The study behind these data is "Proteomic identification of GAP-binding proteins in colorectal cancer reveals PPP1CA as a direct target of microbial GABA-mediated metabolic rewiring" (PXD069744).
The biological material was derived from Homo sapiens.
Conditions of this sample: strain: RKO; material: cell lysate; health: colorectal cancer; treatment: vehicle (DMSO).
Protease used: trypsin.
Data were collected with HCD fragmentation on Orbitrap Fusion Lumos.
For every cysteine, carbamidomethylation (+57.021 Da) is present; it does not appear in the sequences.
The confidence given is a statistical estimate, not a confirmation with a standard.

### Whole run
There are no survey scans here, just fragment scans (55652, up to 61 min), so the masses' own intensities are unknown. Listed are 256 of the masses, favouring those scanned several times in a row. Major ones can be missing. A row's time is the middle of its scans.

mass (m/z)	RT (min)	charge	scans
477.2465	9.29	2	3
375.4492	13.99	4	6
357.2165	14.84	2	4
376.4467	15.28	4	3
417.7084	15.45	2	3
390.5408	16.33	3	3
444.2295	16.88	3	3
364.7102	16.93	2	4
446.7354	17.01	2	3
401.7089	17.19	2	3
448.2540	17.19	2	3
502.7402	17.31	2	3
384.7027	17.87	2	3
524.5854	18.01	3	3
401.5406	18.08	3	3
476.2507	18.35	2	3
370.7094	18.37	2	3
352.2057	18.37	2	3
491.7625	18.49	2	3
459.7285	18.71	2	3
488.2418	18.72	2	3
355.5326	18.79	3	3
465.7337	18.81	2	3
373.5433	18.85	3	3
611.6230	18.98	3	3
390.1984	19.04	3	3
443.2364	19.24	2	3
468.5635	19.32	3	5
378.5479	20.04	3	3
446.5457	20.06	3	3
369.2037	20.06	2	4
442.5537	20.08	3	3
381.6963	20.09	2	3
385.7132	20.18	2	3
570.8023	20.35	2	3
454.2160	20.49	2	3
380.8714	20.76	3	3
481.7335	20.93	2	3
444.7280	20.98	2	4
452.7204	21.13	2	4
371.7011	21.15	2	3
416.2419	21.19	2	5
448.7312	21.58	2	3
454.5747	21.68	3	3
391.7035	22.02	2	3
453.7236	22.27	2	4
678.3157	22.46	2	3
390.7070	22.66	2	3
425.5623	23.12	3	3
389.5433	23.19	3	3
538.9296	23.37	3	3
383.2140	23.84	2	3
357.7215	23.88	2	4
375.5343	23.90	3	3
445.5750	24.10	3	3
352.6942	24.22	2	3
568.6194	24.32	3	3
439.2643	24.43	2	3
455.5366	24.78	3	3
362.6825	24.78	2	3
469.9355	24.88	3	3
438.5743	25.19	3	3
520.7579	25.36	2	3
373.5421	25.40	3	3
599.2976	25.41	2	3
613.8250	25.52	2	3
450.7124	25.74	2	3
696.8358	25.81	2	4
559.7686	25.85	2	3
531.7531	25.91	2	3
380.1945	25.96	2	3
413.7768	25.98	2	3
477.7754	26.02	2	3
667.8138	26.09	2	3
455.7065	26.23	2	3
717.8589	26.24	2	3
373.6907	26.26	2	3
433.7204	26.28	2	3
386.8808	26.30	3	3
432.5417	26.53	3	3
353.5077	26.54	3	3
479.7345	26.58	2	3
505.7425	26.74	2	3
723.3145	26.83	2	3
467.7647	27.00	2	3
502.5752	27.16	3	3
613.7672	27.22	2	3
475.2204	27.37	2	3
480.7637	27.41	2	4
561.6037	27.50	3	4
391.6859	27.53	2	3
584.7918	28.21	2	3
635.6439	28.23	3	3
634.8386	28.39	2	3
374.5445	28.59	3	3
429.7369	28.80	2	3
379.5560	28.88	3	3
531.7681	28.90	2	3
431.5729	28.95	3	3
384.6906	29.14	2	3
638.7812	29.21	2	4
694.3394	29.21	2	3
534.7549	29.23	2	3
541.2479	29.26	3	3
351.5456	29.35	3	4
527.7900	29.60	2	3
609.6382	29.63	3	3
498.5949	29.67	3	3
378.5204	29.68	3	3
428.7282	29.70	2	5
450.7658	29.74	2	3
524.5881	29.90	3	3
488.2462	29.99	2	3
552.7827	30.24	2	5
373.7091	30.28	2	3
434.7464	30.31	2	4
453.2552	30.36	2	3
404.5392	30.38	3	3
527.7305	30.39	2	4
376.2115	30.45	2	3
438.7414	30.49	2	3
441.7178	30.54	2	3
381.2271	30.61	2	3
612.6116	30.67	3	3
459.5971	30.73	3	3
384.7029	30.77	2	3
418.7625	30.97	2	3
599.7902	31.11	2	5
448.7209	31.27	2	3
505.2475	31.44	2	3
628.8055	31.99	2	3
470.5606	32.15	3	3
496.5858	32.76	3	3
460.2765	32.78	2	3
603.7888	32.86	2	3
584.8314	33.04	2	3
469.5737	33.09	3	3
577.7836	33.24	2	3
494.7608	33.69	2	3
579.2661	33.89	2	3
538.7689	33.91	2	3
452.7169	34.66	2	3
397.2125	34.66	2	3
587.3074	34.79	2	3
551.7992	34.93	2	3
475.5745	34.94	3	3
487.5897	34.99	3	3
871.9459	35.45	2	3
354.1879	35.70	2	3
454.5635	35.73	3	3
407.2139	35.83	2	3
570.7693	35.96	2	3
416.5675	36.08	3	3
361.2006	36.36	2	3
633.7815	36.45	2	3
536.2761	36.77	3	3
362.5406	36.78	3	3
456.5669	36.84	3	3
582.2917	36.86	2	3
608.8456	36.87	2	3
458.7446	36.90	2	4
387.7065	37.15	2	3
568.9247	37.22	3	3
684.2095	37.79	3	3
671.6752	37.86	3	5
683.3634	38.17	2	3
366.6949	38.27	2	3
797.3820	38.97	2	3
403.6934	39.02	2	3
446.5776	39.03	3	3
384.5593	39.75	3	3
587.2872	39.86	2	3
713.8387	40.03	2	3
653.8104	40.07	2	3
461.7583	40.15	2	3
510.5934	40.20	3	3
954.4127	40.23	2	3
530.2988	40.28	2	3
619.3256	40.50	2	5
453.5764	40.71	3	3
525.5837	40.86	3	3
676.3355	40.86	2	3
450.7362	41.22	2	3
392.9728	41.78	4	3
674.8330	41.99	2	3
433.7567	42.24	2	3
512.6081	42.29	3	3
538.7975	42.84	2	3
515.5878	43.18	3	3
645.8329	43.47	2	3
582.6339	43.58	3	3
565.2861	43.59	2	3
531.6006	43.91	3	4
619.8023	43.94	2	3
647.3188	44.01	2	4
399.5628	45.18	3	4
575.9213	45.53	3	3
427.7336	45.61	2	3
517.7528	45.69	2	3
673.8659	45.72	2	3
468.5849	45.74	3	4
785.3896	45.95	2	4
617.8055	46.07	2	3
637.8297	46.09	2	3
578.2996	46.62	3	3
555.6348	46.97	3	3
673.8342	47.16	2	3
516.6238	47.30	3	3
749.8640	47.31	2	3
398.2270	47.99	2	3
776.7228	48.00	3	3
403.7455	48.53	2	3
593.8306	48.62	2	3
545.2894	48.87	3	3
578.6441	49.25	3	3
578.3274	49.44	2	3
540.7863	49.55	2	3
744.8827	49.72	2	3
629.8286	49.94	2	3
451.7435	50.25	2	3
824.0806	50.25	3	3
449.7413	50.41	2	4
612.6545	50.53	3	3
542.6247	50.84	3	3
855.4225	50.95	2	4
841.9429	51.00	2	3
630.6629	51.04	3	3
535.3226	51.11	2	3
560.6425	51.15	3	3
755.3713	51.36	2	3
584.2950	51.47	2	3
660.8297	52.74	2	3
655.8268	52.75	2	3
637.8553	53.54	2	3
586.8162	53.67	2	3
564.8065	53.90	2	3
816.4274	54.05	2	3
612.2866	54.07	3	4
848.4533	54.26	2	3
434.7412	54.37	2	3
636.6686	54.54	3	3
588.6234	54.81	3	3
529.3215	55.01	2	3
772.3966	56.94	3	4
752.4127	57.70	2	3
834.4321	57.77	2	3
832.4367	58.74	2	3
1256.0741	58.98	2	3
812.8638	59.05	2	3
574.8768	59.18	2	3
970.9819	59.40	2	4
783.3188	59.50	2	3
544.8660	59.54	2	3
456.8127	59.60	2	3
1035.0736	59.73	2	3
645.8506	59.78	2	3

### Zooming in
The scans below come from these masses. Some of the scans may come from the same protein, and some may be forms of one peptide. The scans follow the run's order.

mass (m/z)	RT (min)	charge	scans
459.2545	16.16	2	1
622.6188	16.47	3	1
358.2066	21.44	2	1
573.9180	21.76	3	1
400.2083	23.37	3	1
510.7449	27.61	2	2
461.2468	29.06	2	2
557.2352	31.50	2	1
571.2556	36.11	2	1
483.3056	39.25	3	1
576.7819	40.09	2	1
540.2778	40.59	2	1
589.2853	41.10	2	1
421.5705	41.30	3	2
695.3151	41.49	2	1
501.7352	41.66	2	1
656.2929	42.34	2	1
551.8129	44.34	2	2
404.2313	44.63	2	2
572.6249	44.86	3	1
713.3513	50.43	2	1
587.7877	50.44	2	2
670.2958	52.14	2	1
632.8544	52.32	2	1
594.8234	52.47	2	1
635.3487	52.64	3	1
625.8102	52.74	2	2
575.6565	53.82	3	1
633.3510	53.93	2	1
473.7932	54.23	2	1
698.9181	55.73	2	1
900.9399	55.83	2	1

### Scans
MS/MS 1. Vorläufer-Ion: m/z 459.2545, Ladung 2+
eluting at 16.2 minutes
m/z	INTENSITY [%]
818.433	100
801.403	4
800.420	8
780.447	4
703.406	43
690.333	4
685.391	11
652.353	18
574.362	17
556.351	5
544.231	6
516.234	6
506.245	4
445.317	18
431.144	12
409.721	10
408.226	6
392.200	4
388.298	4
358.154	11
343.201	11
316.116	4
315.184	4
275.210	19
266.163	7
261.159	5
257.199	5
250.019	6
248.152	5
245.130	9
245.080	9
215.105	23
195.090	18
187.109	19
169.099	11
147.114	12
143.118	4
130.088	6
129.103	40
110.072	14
Peak assignments:
818.433,y_7+
703.406,y_6+
129.103,y_1-H2O+
215.105,b_2+
187.109,a_2+
275.210,y_2+
445.317,y_4+
574.362,y_5+
147.114,y_1+
431.144,internal-DEEG
685.391,y_6-H2O+
343.201,y_6-H2O++
409.721,y_7++
245.080,internal-DE
800.420,y_7-H2O+
130.088,y_1-NH3+
556.351,y_5-H2O+
257.199,y_2-H2O+
316.116,internal-EEG
388.298,y_3+
801.403,y_7-NH3+
Sequences that fit:
#1 VDEEGLKK - 99%
From: Protein S100-A2 (S100A2, P29034)

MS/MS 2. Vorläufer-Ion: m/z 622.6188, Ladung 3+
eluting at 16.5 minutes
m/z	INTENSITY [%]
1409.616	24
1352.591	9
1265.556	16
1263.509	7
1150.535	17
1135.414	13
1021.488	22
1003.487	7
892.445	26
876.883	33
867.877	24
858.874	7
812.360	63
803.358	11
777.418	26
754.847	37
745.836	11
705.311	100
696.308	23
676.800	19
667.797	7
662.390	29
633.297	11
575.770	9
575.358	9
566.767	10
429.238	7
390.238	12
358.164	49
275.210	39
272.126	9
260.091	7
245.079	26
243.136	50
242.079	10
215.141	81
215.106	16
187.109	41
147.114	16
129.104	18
Peak assignments:
705.311,y_13++
215.141,a_2+
812.360,y_15++
243.136,b_2+
358.164,b_3+
187.109,y_3-NH3++
275.210,y_2+
754.847,y_14++
876.883,y_16++
662.390,y_6+
892.445,y_8+
777.418,y_7+
245.079,internal-ED
1409.616,y_13+
867.877,y_16-H2O++
696.308,y_13-H2O++
1021.488,y_9+
676.800,y_12++
129.104,y_1-H2O+
1150.535,y_10+
147.114,y_1+
215.106,internal-DV
1265.556,y_11+
390.238,y_3+
803.358,y_15-H2O++
745.836,y_14-H2O++
566.767,y_10-H2O++
242.079,internal-GSD-H2O
575.358,y_5+
575.770,y_10++
1352.591,y_12+
272.126,internal-DVG
260.091,internal-GSD
1003.487,y_9-H2O+
667.797,y_12-H2O++
Sequences that fit:
#1 IEDVGSDEEDDSGKDKK - 99%
From: Heat shock protein HSP 90-beta (HSP90AB1, P08238) (or a close relative)

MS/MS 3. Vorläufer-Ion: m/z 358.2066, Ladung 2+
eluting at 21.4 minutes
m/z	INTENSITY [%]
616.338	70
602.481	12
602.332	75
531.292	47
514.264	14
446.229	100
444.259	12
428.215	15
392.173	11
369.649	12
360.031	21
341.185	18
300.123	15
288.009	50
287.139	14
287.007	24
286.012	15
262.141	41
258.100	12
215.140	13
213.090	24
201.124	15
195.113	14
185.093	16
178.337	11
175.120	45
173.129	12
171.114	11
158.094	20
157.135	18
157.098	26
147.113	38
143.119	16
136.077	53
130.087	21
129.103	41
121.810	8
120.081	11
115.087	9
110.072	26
Peak assignments:
446.229,y_4+
616.338,y_6+
129.103,a_2+
262.141,y_2+
147.113,y_1+
157.098,b_2+
130.087,y_1-NH3+
341.185,y_3-H2O+
428.215,y_4-H2O+
300.123,internal-SPD
Sequences that fit:
#1 VGISPDK - 95%
From: Glycine--tRNA ligase (GARS1, P41250)

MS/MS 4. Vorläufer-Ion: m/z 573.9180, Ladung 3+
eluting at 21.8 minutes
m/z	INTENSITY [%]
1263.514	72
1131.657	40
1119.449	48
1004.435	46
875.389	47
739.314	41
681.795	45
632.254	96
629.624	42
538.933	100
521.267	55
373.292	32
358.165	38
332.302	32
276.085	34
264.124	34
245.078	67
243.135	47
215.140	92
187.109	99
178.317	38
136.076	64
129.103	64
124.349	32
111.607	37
Peak assignments:
632.254,y_12++
215.140,a_2+
1263.514,y_12+
245.078,internal-ED
129.103,y_1-H2O+
1119.449,y_10+
875.389,y_8+
243.135,b_2+
1004.435,y_9+
681.795,y_13++
739.314,y_14++
358.165,b_3+
Sequences that fit:
#1 IEDVGSDEEDDSGKD(-18.01)K - 10%
#2 IEDVGSDEED(-18.01)DSGKDK - 10%
#3 IEDVGSDEEDD(-18.01)SGKDK - 10%
#4 none of these - 70%
From: Heat shock protein HSP 90-beta (HSP90AB1, P08238) (or a close relative), if the peptide is right

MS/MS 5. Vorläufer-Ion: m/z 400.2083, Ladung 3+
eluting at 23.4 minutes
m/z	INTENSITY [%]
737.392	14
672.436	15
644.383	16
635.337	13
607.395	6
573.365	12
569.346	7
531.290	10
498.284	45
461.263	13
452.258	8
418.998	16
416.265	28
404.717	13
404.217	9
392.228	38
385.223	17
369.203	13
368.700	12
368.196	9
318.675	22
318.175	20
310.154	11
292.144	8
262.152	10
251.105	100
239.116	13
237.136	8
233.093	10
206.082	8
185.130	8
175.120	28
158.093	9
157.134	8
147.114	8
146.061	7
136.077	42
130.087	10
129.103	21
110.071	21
Peak assignments:
251.105,a_2+
498.284,y_4+
136.077,imm(Y)
175.120,y_1+
110.071,imm(H)
318.175,y_5++
635.337,y_5+
239.116,internal-TH
368.700,y_6++
310.154,internal-ATH
262.152,y_2+
158.093,y_1-NH3+
404.217,y_7++
237.136,internal-HV
292.144,internal-ATH-H2O
185.130,internal-LA
157.134,internal-LA-CO
Sequences that fit:
#1 DYLATHVHSR - 99%
From: Torsin-4A (TOR4A, Q9NXH8)

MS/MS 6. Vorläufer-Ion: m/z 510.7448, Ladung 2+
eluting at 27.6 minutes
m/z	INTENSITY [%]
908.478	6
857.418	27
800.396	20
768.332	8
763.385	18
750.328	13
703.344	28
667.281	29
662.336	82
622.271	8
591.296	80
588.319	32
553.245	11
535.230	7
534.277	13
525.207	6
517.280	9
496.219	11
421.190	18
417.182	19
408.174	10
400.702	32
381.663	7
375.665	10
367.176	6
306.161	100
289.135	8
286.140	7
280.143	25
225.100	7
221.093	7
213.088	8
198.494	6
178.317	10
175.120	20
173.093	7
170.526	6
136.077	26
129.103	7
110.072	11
Peak assignments:
588.319,y_5+
400.702,y_7++
703.344,y_6+
857.418,y_8+
136.077,imm(Y)
175.120,y_1+
800.396,y_7+
517.280,y_4+
221.093,b_2+
Sequences that fit:
#1 YGPDAQVDR - 99%
From: DNA-dependent protein kinase catalytic subunit (PRKDC, P78527)

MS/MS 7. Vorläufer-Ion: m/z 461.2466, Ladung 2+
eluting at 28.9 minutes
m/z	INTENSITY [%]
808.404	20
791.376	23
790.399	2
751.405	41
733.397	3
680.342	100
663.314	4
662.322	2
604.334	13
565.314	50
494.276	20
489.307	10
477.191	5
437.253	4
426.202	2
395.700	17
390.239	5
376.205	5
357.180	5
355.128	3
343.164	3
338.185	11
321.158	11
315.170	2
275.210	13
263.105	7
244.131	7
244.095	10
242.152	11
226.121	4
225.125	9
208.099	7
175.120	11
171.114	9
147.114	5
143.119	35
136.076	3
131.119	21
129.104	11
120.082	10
Peak assignments:
680.342,y_6+
565.314,y_5+
791.376,y_7-NH3+
808.404,y_7+
494.276,y_4+
395.700,y_7-H2O++
321.158,y_2-NH3+
338.185,y_2+
175.120,y_1+
242.152,b_2+
244.095,internal-QD
225.125,b_2-NH3+
357.180,b_3+
437.253,y_3+
663.314,y_6-NH3+
343.164,internal-DAGV
136.076,imm(Y)
Sequences that fit:
#1 LQDAGVYR - 99%
From: Programmed cell death 1 ligand 1 (CD274, Q9NZQ7)
Another precursor seems to contribute: AVFDVDKK, charge 2, m/z 461.26; its peaks: y_1+ 147.114, b_2+ 171.114, y_2+ 275.210, y_3+ 390.239, y_4+ 489.307, y_5+ 604.334, y_6+ 751.405

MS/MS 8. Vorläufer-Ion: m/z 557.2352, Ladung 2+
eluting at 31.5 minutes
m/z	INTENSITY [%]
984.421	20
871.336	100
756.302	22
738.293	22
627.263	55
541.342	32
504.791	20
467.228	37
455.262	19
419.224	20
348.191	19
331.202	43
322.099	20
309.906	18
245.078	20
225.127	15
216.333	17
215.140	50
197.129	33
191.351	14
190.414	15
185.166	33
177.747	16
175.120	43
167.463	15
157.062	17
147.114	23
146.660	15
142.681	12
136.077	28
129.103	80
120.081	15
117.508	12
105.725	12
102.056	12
Peak assignments:
871.336,y_6+
627.263,y_4+
215.140,a_2+
175.120,y_1+
467.228,y_3+
136.077,imm(Y)
756.302,y_5+
738.293,y_5-H2O+
984.421,y_7+
245.078,internal-DE
225.127,b_2-H2O+
102.056,a_1+
Sequences that fit:
#1 ELDECYER - 99%
From: Inhibitor of growth protein 1 (ING1, Q9UK53)

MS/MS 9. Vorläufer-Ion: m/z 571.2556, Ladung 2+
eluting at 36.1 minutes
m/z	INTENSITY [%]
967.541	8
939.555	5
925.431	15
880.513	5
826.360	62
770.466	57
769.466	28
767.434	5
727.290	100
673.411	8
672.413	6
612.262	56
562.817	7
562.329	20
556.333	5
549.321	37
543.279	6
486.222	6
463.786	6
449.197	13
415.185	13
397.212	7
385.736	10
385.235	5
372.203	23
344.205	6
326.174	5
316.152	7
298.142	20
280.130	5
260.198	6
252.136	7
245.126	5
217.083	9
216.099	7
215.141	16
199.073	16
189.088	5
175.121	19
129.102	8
Peak assignments:
727.290,y_5+
826.360,y_6+
612.262,y_4+
298.142,b_3-H2O+
175.121,y_1+
199.073,b_2-H2O+
925.431,y_7+
449.197,y_3+
217.083,b_2+
397.212,b_4-H2O+
316.152,b_3+
189.088,a_2+
Sequences that fit:
#1 ESVVDYCNR - 99%
From: Translocation protein SEC62 (SEC62, Q99442)

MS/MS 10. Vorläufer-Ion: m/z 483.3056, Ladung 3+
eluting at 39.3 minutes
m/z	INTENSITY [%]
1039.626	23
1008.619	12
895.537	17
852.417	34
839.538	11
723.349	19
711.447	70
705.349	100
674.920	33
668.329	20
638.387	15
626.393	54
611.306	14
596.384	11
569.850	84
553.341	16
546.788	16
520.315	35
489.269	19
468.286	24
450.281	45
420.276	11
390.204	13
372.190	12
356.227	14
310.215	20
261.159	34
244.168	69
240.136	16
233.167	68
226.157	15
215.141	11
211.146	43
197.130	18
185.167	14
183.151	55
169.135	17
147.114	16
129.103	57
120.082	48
Peak assignments:
569.850,y_10++
711.447,y_6+
244.168,y_2+
129.103,y_1-H2O+
626.393,y_11++
450.281,y_12+++
520.315,y_9++
674.920,y_12++
468.286,internal-EKPL
1039.626,y_9+
310.215,b_3+
197.130,b_2+
169.135,a_2+
147.114,y_1+
226.157,y_2-H2O+
356.227,y_6++
839.538,y_7+
420.276,y_7++
596.384,y_5-H2O+
Sequences that fit:
#1 VPLVAEKPLKEPK - 99%
From: Glycine--tRNA ligase (GARS1, P41250)

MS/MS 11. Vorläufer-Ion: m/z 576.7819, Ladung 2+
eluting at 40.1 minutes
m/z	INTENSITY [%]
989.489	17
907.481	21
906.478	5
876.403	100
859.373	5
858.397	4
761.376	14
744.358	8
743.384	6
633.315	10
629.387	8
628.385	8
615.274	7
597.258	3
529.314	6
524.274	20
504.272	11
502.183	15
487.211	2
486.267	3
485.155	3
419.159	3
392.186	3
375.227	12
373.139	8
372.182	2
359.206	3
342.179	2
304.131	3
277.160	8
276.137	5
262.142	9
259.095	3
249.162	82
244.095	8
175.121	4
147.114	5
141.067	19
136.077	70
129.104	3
Peak assignments:
876.403,y_7+
249.162,a_2+
136.077,imm(Y)
989.489,y_8+
502.183,internal-DQEE
761.376,y_6+
375.227,y_3+
504.272,y_4+
633.315,y_5+
262.142,y_2+
244.095,internal-DQ
373.139,internal-DQE
277.160,b_2+
147.114,y_1+
859.373,y_7-NH3+
858.397,y_7-H2O+
392.186,b_3+
129.104,y_1-H2O+
259.095,internal-EE
372.182,y_6-H2O++
487.211,internal-EELN(+0.98)
Sequences that fit:
#1 YIDQEELN(+0.98)K - 99%
From: Heat shock protein HSP 90-beta (HSP90AB1, P08238) (or a close relative)

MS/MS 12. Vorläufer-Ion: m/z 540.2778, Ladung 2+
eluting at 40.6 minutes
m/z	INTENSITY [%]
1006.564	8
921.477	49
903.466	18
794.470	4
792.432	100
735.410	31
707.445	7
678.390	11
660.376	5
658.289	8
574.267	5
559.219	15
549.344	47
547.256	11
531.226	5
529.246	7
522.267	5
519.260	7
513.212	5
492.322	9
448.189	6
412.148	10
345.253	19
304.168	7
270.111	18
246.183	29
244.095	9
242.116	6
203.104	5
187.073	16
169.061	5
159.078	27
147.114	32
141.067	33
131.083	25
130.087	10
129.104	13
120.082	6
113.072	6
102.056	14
Peak assignments:
792.432,y_8+
921.477,y_9+
549.344,y_5+
141.067,b_2-H2O+
147.114,y_1+
735.410,y_7+
246.183,y_2+
159.078,b_2+
131.083,a_2+
345.253,y_3+
270.111,b_3-H2O+
903.466,y_9-H2O+
187.073,internal-EG
102.056,imm(E)
129.104,y_1-H2O+
678.390,y_6+
130.087,y_1-NH3+
244.095,internal-EGG
492.322,y_4+
304.168,internal-GFV
120.082,imm(F)
660.376,y_6-H2O+
169.061,internal-EG-H2O
Sequences that fit:
#1 GTEGGEGFVVK - 99%
From: Heterogeneous nuclear ribonucleoprotein H (HNRNPH1, P31943)

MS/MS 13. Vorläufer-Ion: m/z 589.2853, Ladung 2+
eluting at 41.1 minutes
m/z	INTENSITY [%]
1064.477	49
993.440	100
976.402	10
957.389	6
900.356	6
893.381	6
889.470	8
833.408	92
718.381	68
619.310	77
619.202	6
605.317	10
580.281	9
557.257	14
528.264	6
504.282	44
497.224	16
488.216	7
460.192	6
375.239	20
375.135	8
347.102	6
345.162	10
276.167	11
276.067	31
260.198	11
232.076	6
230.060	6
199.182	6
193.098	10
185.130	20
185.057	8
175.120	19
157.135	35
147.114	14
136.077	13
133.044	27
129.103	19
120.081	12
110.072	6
Peak assignments:
993.440,y_8+
833.408,y_7+
619.310,y_5+
718.381,y_6+
1064.477,y_9+
504.282,y_4+
157.135,a_2+
276.067,internal-CD
133.044,imm(C(cam))
375.239,y_3+
185.130,b_2+
175.120,y_1+
497.224,y_8++
276.167,y_2+
345.162,b_3+
580.281,p-H2O++
375.135,internal-CDV
488.216,y_8-H2O++
460.192,b_4+
347.102,internal-ACD
232.076,internal-AC
Sequences that fit:
#1 LACDVDQ(+0.98)VTR - 99%
From: DNA-dependent protein kinase catalytic subunit (PRKDC, P78527)

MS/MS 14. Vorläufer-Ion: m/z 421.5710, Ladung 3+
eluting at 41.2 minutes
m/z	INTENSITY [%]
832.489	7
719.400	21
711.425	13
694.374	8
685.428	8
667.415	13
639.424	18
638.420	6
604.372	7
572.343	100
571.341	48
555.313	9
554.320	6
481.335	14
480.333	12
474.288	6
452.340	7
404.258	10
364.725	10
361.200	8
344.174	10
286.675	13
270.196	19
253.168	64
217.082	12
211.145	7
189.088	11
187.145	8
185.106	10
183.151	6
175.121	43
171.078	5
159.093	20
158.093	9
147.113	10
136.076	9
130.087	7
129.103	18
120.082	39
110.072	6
Peak assignments:
719.400,y_6+
129.103,y_1-H2O+
404.258,y_3+
147.113,y_1+
187.145,a_2+
832.489,y_7+
130.087,y_1-NH3+
604.372,y_5+
Sequences that fit:
#1 ITDTLDSIKEK - 90%
From: Carbonic anhydrase 13 (CA13, Q8N1Q1)

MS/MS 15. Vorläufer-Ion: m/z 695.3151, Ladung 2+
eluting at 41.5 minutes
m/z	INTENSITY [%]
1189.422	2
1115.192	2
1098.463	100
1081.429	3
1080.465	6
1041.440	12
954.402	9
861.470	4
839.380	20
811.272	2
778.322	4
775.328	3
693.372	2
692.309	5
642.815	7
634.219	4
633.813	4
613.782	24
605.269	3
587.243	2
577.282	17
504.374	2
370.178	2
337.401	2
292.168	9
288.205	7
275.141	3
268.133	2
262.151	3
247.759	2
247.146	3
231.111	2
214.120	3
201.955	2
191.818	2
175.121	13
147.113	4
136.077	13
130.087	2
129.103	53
Peak assignments:
1098.463,y_9+
613.782,y_10++
839.380,y_6+
577.282,y_4+
175.121,y_1+
136.077,imm(Y)
1041.440,y_8+
292.168,b_2+
954.402,y_7+
288.205,y_2+
692.309,y_5+
275.141,b_2-NH3+
1081.429,y_9-NH3+
605.269,y_10-NH3++
Sequences that fit:
#1 YKGSDFDCELR - 99%
From: Heterogeneous nuclear ribonucleoprotein K (HNRNPK, P61978)

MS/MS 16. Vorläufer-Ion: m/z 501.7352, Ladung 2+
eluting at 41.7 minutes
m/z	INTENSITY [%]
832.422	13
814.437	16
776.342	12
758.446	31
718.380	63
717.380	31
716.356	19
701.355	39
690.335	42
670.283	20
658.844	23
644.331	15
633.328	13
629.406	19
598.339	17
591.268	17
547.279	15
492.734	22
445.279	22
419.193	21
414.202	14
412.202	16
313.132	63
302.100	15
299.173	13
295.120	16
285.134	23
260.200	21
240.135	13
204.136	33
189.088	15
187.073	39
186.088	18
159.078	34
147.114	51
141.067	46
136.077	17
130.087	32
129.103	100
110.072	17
Peak assignments:
129.103,y_1-H2O+
313.132,b_2+
147.114,y_1+
690.335,y_6+
204.136,y_2+
130.087,y_1-NH3+
285.134,a_2+
492.734,p-H2O++
670.283,b_5+
110.072,imm(H)
591.268,y_5+
412.202,b_3+
295.120,b_2-H2O+
414.202,y_7++
Sequences that fit:
#1 (+27.99)-FHVEEEGK - 85%
#2 none of these - 15%
From: Phosphoglycerate kinase 1 (PGK1, P00558) (or a close relative)

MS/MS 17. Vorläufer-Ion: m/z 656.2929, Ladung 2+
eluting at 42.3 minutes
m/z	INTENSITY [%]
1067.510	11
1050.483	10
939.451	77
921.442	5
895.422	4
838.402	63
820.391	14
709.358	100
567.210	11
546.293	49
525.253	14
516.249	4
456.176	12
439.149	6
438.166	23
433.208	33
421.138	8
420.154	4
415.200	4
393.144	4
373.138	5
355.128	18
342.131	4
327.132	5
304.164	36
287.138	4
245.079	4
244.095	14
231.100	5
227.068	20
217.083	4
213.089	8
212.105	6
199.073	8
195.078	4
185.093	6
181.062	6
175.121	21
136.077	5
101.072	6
Peak assignments:
709.358,y_5+
939.451,y_7+
838.402,y_6+
546.293,y_4+
304.164,y_2+
433.208,y_3+
175.121,y_1+
227.068,b_2-H2O+
355.128,b_3-H2O+
525.253,y_8-H2O++
244.095,internal-DQ
820.391,y_6-H2O+
456.176,b_4-H2O+
1067.510,y_8+
1050.483,y_8-NH3+
213.089,internal-TE-H2O
101.072,imm(Q)
231.100,internal-TE
373.138,b_3+
136.077,imm(Y)
921.442,y_7-H2O+
415.200,y_3-H2O+
217.083,a_2+
245.079,b_2+
287.138,y_2-NH3+
Sequences that fit:
#1 EDQTEYLEER - 99%
From: Heat shock protein HSP 90-beta (HSP90AB1, P08238) (or a close relative)

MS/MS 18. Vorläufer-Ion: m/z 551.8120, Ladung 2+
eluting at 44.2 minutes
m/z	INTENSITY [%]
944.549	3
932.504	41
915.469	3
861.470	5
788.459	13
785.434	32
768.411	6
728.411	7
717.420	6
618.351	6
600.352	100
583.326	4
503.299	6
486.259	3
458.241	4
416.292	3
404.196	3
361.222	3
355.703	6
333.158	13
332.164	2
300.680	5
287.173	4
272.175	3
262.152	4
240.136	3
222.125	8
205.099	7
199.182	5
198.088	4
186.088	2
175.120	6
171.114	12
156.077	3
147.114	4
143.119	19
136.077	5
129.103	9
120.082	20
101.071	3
Peak assignments:
600.352,y_6+
932.504,y_9+
785.434,y_8+
120.082,imm(F)
143.119,a_2+
333.158,internal-FGQ
171.114,b_2+
728.411,y_7+
205.099,internal-FG
175.120,y_1+
355.703,y_7-H2O++
768.411,y_8-NH3+
503.299,y_5+
300.680,y_6++
262.152,y_2+
458.241,y_9-NH3++
583.326,y_6-NH3+
240.136,internal-PAA
361.222,y_3+
101.071,imm(Q)
915.469,y_9-NH3+
186.088,internal-GQ
Sequences that fit:
#1 AVFGQPAAVSR - 90%
From: Torsin-4A (TOR4A, Q9NXH8)

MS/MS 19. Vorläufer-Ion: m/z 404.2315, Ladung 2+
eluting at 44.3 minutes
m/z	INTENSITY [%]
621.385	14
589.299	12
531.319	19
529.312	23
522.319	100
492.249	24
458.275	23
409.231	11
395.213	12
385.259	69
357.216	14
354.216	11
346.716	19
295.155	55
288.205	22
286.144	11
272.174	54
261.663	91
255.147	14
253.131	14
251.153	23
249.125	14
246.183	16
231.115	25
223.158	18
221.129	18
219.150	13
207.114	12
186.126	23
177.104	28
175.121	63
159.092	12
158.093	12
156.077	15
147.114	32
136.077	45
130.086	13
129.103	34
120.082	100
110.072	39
Peak assignments:
522.319,y_4+
261.663,y_4++
175.121,y_1+
272.174,y_2+
110.072,imm(H)
346.716,y_6++
255.147,y_2-NH3+
158.093,y_1-NH3+
286.144,b_3+
409.231,y_3+
Sequences that fit:
#1 DLGLHPR - 90%
From: Disco-interacting protein 2 homolog C (DIP2C, Q9Y2E4)

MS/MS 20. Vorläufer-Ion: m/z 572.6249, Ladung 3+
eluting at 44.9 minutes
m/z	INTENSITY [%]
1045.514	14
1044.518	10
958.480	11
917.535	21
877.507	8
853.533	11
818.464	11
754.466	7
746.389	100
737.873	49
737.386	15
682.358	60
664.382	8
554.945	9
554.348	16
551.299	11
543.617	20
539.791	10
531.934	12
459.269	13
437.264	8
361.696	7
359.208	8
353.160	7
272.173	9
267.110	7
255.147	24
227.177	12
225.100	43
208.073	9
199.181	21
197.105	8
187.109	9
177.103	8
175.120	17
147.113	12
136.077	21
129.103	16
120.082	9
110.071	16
Peak assignments:
746.389,y_13++
682.358,y_12++
737.873,y_13-NH3++
225.100,b_2+
543.617,y_14+++
175.120,y_1+
110.071,imm(H)
737.386,y_13-H2O++
551.299,y_5+
539.791,y_9++
120.082,imm(F)
197.105,a_2+
664.382,y_6+
353.160,b_3+
Sequences that fit:
#1 SHQGLDRQ(+0.98)ELSFAAR - 90%
From: Fatty acid synthase (FASN, P49327)

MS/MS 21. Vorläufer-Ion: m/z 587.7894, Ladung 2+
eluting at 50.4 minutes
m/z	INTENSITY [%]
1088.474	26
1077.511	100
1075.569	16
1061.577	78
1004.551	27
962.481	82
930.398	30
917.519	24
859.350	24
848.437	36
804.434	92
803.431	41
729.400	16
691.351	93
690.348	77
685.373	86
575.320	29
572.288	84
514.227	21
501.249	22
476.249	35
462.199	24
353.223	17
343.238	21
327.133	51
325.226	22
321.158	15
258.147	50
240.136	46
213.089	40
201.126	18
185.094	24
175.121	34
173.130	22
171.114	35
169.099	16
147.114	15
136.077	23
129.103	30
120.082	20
Peak assignments:
1077.511,y_8+
685.373,y_5+
572.288,y_4+
962.481,y_7+
327.133,b_3+
213.089,b_2+
848.437,y_6+
175.121,y_1+
185.094,a_2+
136.077,imm(Y)
501.249,y_3+
321.158,y_2-NH3+
Sequences that fit:
#1 PDNYIAYYR - 90%
From: DnaJ homolog subfamily C member 3 (DNAJC3, Q13217)

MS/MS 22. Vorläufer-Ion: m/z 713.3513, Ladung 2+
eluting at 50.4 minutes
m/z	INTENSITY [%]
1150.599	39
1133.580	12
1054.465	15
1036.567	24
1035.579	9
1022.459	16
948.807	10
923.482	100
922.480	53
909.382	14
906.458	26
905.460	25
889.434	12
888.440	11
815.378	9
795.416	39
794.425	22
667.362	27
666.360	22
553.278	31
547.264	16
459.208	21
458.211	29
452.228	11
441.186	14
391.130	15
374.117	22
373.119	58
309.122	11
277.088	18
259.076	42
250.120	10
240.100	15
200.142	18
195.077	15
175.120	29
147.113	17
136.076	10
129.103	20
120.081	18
Peak assignments:
373.119,b_3-H2O+
922.480,y_7+
259.076,b_2-H2O+
553.278,y_4+
175.120,y_1+
906.458,y_7-NH3+ isotope
905.460,y_7-NH3+
666.360,y_5+
794.425,y_6+
277.088,b_2+
391.130,b_3+
452.228,y_3+
136.076,imm(Y)
1035.579,y_8+
Sequences that fit:
#1 EM(+15.99)NIQQLTNYR - 99%
From: Calretinin (CALB2, P22676)

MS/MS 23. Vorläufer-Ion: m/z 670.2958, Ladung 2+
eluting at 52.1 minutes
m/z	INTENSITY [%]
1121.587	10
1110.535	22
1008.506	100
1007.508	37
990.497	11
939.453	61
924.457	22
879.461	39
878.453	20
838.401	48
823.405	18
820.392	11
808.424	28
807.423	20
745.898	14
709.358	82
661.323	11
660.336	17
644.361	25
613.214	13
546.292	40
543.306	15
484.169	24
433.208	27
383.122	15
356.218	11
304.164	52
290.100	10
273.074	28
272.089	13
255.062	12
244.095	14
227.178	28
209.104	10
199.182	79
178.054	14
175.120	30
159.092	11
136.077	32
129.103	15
Against scan 17, the neutral mass is about 28.01 Da heavier. The peaks in common include scan 17's y_1+, y_2+, y_3+, y_4+, y_5+, y_6+ and y_7+.
Peak assignments:
709.358,y_5+
939.453,y_7+
304.164,y_2+
838.401,y_6+
546.292,y_4+
136.077,imm(Y)
175.120,y_1+
273.074,b_2+
433.208,y_3+
484.169,b_4-H2O+
383.122,b_3-H2O+
244.095,internal-DQ
613.214,b_5-H2O+
255.062,b_2-H2O+
820.392,y_6-H2O+
Sequences that fit:
#1 (+27.99)-EDQTEYLEER - 70%
#2 none of these - 30%
From: Heat shock protein HSP 90-beta (HSP90AB1, P08238) (or a close relative), if the peptide is right

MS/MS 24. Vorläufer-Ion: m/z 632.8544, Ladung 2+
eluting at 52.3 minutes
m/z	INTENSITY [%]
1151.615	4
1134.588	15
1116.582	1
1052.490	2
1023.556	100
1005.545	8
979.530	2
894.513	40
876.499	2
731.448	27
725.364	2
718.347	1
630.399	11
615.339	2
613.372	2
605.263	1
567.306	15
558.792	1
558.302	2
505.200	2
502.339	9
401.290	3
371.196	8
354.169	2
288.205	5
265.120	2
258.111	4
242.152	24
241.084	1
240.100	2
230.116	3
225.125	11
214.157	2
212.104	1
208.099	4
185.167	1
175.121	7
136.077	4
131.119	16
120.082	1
Peak assignments:
1023.556,y_8+
894.513,y_7+
731.448,y_6+
242.152,b_2+
567.306,y_9-H2O++
1134.588,y_9-NH3+
225.125,b_2-NH3+
630.399,y_5+
502.339,y_4+
1005.545,y_8-H2O+
371.196,b_3+
175.121,y_1+
288.205,y_2+
1151.615,y_9+
258.111,internal-QE
136.077,imm(Y)
401.290,y_3+
230.116,internal-TQ
876.499,y_7-H2O+
240.100,internal-QE-H2O
214.157,a_2+
613.372,y_5-NH3+
354.169,b_3-NH3+
265.120,internal-YT
212.104,internal-TQ-H2O
Sequences that fit:
#1 LQEYTQTILR - 99%
From: Calretinin (CALB2, P22676)

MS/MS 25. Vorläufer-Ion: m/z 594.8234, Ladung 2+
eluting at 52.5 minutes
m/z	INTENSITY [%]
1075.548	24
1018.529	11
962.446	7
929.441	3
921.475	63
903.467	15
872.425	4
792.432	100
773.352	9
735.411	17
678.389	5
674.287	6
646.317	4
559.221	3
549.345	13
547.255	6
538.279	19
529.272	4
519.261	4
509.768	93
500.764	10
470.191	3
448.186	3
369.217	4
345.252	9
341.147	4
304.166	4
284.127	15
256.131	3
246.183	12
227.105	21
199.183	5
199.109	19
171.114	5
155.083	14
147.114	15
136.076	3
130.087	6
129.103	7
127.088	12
Peak assignments:
792.432,y_8+
509.768,y_10++
921.475,y_9+
1075.548,y_11+
227.105,internal-PE
199.109,internal-PE-CO
538.279,y_11++
735.411,y_7+
903.467,y_9-H2O+
147.114,y_1+
284.127,internal-GPE
155.083,internal-GP
549.345,y_5+
246.183,y_2+
127.088,internal-GP-CO
1018.529,y_10+
500.764,y_10-H2O++
345.252,y_3+
129.103,y_1-H2O+
130.087,y_1-NH3+
678.389,y_6+
171.114,b_2+
529.272,y_11-H2O++
304.166,internal-GFV
341.147,internal-GPEG
470.191,internal-PEGGE
Sequences that fit:
#1 LGPEGGEGFVVK - 99%
From: Heterogeneous nuclear ribonucleoprotein F (HNRNPF, P52597)

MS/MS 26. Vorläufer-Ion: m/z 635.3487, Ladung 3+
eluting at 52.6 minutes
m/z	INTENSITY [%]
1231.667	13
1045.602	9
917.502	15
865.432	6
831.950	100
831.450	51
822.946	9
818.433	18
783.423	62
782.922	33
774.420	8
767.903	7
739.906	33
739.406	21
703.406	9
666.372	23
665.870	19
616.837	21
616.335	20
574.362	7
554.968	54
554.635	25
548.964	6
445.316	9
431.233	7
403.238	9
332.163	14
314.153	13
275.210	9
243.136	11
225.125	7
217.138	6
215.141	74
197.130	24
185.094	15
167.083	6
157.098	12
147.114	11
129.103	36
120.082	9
Relative to scan 1, the neutral mass is about 986.53 Da heavier. Recurring here: scan 1's y_1+, y_2+, y_4+, y_5+, y_6+ and y_7+.
Peak assignments:
831.950,y_15++ isotope
215.141,a_2+
831.450,y_15++
129.103,y_1-H2O+
739.906,y_13++ isotope
782.922,y_14++
554.635,y_15+++
666.372,y_12++ isotope
616.837,y_11++ isotope
739.406,y_13++
616.335,y_11++
665.870,y_12++
818.433,y_7+
185.094,internal-PS
917.502,y_8+
332.163,internal-PSF
314.153,internal-PSF-H2O
1231.667,y_11+
157.098,internal-VG
147.114,y_1+
243.136,b_2+
703.406,y_6+
445.316,y_4+
120.082,imm(F)
275.210,y_2+
1045.602,y_9+
225.125,b_2-H2O+
574.362,y_5+
431.233,internal-PSFV
167.083,internal-PS-H2O
Sequences that fit:
#1 ELPSFVGEKVDEEGLKK - 90%
From: Protein S100-A2 (S100A2, P29034)

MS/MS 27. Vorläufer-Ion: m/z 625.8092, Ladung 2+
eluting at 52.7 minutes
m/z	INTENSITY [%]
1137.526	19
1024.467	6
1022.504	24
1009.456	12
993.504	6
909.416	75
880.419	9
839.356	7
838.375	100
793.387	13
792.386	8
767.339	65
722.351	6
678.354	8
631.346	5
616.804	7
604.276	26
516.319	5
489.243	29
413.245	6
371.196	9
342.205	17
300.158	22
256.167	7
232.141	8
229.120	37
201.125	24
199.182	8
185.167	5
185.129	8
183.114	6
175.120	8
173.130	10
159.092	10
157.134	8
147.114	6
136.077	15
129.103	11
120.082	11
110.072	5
Peak assignments:
838.375,y_7+
909.416,y_8+
767.339,y_6+
229.120,b_2+
489.243,y_4+
604.276,y_5+
1022.504,y_9+
201.125,a_2+
300.158,internal-DLA
1137.526,y_10+
342.205,b_3+
136.077,imm(Y)
371.196,internal-DLAA
232.141,y_2+
175.120,y_1+
185.129,internal-LA
157.134,internal-LA-CO
616.804,p-H2O++
256.167,internal-LAA
413.245,b_4+
Sequences that fit:
#1 LDLAAYDQEGR - 99%
From: Nuclear pore membrane glycoprotein 210 (NUP210, Q8TEM1)

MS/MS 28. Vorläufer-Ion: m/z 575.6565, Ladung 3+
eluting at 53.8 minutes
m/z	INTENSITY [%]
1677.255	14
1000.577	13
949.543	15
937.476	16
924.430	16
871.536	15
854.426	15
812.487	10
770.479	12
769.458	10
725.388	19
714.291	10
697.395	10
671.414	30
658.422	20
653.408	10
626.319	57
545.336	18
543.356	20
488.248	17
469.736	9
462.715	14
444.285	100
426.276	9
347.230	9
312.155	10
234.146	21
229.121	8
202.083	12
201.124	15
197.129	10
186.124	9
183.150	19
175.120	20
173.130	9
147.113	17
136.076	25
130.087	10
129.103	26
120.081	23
Peak assignments:
444.285,y_4+
626.319,b_6+
671.414,y_6+
129.103,y_1-H2O+
234.146,y_2+
543.356,y_5+
725.388,b_7+
147.113,y_1+
937.476,b_9-H2O+
871.536,y_8+
201.124,internal-TV
854.426,b_8+
1000.577,y_9+
770.479,y_7+
697.395,a_7+
653.408,y_6-H2O+
197.129,internal-PV
130.087,y_1-NH3+
347.230,y_3+
426.276,y_4-H2O+
173.130,internal-TV-CO
469.736,b_9-NH3++
229.121,internal-VE
Sequences that fit:
#1 KEN(+0.98)GPVVETVQVPLSK - 95%
From: Polyribonucleotide nucleotidyltransferase 1, mitochondrial (PNPT1, Q8TCS8)

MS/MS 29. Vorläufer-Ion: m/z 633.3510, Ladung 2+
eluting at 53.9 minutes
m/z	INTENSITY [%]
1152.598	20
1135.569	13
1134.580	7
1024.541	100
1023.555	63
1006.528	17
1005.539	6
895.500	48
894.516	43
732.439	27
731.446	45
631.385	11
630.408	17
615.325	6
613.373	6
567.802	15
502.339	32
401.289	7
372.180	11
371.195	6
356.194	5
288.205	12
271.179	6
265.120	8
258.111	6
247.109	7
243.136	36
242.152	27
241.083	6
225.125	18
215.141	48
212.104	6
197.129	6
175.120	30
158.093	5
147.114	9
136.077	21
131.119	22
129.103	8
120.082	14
Peak assignments:
1023.555,y_8+
215.141,internal-TI
731.446,y_6+
894.516,y_7+
502.339,y_4+
175.120,y_1+
242.152,b_2+
136.077,imm(Y)
225.125,b_2-NH3+
1006.528,y_8-NH3+
567.802,y_9-NH3++
288.205,y_2+
265.120,internal-YT
247.109,internal-YT-H2O
401.289,y_3+
1134.580,y_9-NH3+
1005.539,y_8-H2O+
197.129,internal-TI-H2O
613.373,y_5-NH3+
258.111,internal-QE
371.195,b_3+
271.179,y_2-NH3+
158.093,y_1-NH3+
Sequences that fit:
#1 LQEYTQTILR isolated at M+1 - 55%
#2 LQ(+0.98)EYTQTILR - 20%
#3 LQEYTQ(+0.98)TILR - 10%
#4 none of these - 15%
From: Calretinin (CALB2, P22676)

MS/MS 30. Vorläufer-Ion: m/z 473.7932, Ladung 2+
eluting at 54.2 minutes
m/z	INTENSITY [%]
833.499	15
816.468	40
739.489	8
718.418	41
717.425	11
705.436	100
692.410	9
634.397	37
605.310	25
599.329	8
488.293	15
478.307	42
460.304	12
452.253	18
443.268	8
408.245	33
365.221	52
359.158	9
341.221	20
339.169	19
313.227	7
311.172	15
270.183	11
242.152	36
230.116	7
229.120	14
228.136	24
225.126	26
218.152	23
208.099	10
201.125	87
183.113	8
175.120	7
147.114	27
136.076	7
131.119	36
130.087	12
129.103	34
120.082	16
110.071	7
Peak assignments:
705.436,y_6+
201.125,y_2-NH3+
365.221,y_3+
478.307,y_4+
242.152,b_2+
129.103,y_1-H2O+
147.114,y_1+
225.126,b_2-NH3+
228.136,internal-LN
218.152,y_2+
341.221,internal-LNL
339.169,b_3-NH3+
452.253,b_4-NH3+
120.082,imm(F)
488.293,internal-NLLF
130.087,y_1-NH3+
Sequences that fit:
#1 QLNLLFAK - 90%
#2 LQNLLFAK - 5%
From: Zinc finger SWIM domain-containing protein 6 (ZSWIM6, Q9HCJ5)

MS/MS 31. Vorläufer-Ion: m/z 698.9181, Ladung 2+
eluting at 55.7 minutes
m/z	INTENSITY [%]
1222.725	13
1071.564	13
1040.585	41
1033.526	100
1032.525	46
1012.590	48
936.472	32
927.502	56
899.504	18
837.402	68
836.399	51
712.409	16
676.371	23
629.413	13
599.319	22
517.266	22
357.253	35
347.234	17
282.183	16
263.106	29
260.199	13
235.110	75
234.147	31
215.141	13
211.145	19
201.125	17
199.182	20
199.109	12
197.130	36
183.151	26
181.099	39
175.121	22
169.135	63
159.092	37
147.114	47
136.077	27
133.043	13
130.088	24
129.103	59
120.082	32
Peak assignments:
129.103,y_1-H2O+
927.502,b_8+
1012.590,a_9+
147.114,y_1+
1040.585,b_9+
357.253,y_3+
130.088,y_1-NH3+
599.319,b_5+
899.504,a_8+
712.409,b_6+
260.199,y_2+
1222.725,y_11-H2O+
Sequences that fit:
#1 RAQ(+0.98)EILSQLPIK - 90%
From: Glutaredoxin-1 (GLRX, P35754)

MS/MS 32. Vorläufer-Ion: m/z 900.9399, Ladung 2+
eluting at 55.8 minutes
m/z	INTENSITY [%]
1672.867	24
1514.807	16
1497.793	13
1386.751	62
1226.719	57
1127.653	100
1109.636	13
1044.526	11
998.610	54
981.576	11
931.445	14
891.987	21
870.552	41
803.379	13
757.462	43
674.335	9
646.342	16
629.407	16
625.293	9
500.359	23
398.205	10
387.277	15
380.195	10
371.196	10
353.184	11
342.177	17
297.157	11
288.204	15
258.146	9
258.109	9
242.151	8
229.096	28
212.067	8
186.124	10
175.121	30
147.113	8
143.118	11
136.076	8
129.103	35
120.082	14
Peak assignments: none
Sequences that fit: not identified

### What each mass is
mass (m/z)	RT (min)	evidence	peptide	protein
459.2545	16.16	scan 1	VDEEGLKK	S100A2
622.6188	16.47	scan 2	IEDVGSDEEDDSGKDKK	HSP90AB1 (or a close relative)
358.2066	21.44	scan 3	VGISPDK	GARS1
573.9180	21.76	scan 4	IEDVGSDEEDDSGKD(-18.01)K (only a guess)	HSP90AB1 (or a close relative), if the peptide is right
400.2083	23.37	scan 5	DYLATHVHSR	TOR4A
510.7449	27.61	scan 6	YGPDAQVDR	PRKDC
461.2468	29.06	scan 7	LQDAGVYR	CD274
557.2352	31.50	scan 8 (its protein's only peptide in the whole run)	ELDECYER	ING1 (rests on one peptide)
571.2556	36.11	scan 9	ESVVDYCNR	SEC62
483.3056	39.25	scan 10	VPLVAEKPLKEPK	GARS1
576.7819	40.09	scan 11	YIDQEELN(+0.98)K	HSP90AB1 (or a close relative)
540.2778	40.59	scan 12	GTEGGEGFVVK	HNRNPH1
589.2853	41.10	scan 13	LACDVDQ(+0.98)VTR	PRKDC
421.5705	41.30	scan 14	ITDTLDSIKEK	CA13
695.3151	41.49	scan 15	YKGSDFDCELR	HNRNPK
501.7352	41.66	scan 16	(+27.99)-FHVEEEGK	PGK1 (or a close relative)
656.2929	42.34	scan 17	EDQTEYLEER	HSP90AB1 (or a close relative)
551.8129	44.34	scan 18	AVFGQPAAVSR	TOR4A
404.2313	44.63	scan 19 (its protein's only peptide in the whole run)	DLGLHPR	DIP2C (rests on one peptide)
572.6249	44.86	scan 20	SHQGLDRQ(+0.98)ELSFAAR	FASN
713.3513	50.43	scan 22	EM(+15.99)NIQQLTNYR	CALB2
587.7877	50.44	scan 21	PDNYIAYYR	DNAJC3
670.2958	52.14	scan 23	(+27.99)-EDQTEYLEER (uncertain)	HSP90AB1 (or a close relative), if the peptide is right
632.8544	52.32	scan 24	LQEYTQTILR	CALB2
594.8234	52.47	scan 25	LGPEGGEGFVVK	HNRNPF
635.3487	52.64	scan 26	ELPSFVGEKVDEEGLKK	S100A2
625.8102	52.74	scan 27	LDLAAYDQEGR	NUP210
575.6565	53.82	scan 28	KEN(+0.98)GPVVETVQVPLSK	PNPT1
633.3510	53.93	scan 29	LQEYTQTILR isolated at M+1 (modification uncertain)	CALB2
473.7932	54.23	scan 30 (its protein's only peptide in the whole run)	QLNLLFAK	ZSWIM6 (rests on one peptide)
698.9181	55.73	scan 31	RAQ(+0.98)EILSQLPIK	GLRX
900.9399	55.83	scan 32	unknown	-

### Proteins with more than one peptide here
- Scans 1 and 26: 2 peptides of Protein S100-A2 (S100A2, P29034). These scans cover residues 42-58 of its 98 residues.
- Scans 2, 11 and 17: 3 peptides of Heat shock protein HSP 90-beta (HSP90AB1, P08238). These scans cover residues 187-196, 250-266 and 276-284 of its 724 residues. Each could also come from a close relative. Scans 4 and 23 may belong here too.
- Scans 3 and 10: 2 peptides of Glycine--tRNA ligase (GARS1, P41250). These scans cover residues 420-426 and 478-490 of its 739 residues.
- Scans 5 and 18: 2 peptides of Torsin-4A (TOR4A, Q9NXH8). These scans cover residues 160-170 and 177-186 of its 423 residues.
- Scans 6 and 13: 2 peptides of DNA-dependent protein kinase catalytic subunit (PRKDC, P78527). These scans cover residues 972-981 and 1437-1445 of its 4128 residues.
- Scans 22, 24 and 29: 2 peptides of Calretinin (CALB2, P22676). These scans cover residues 152-161 and 234-244 of its 271 residues.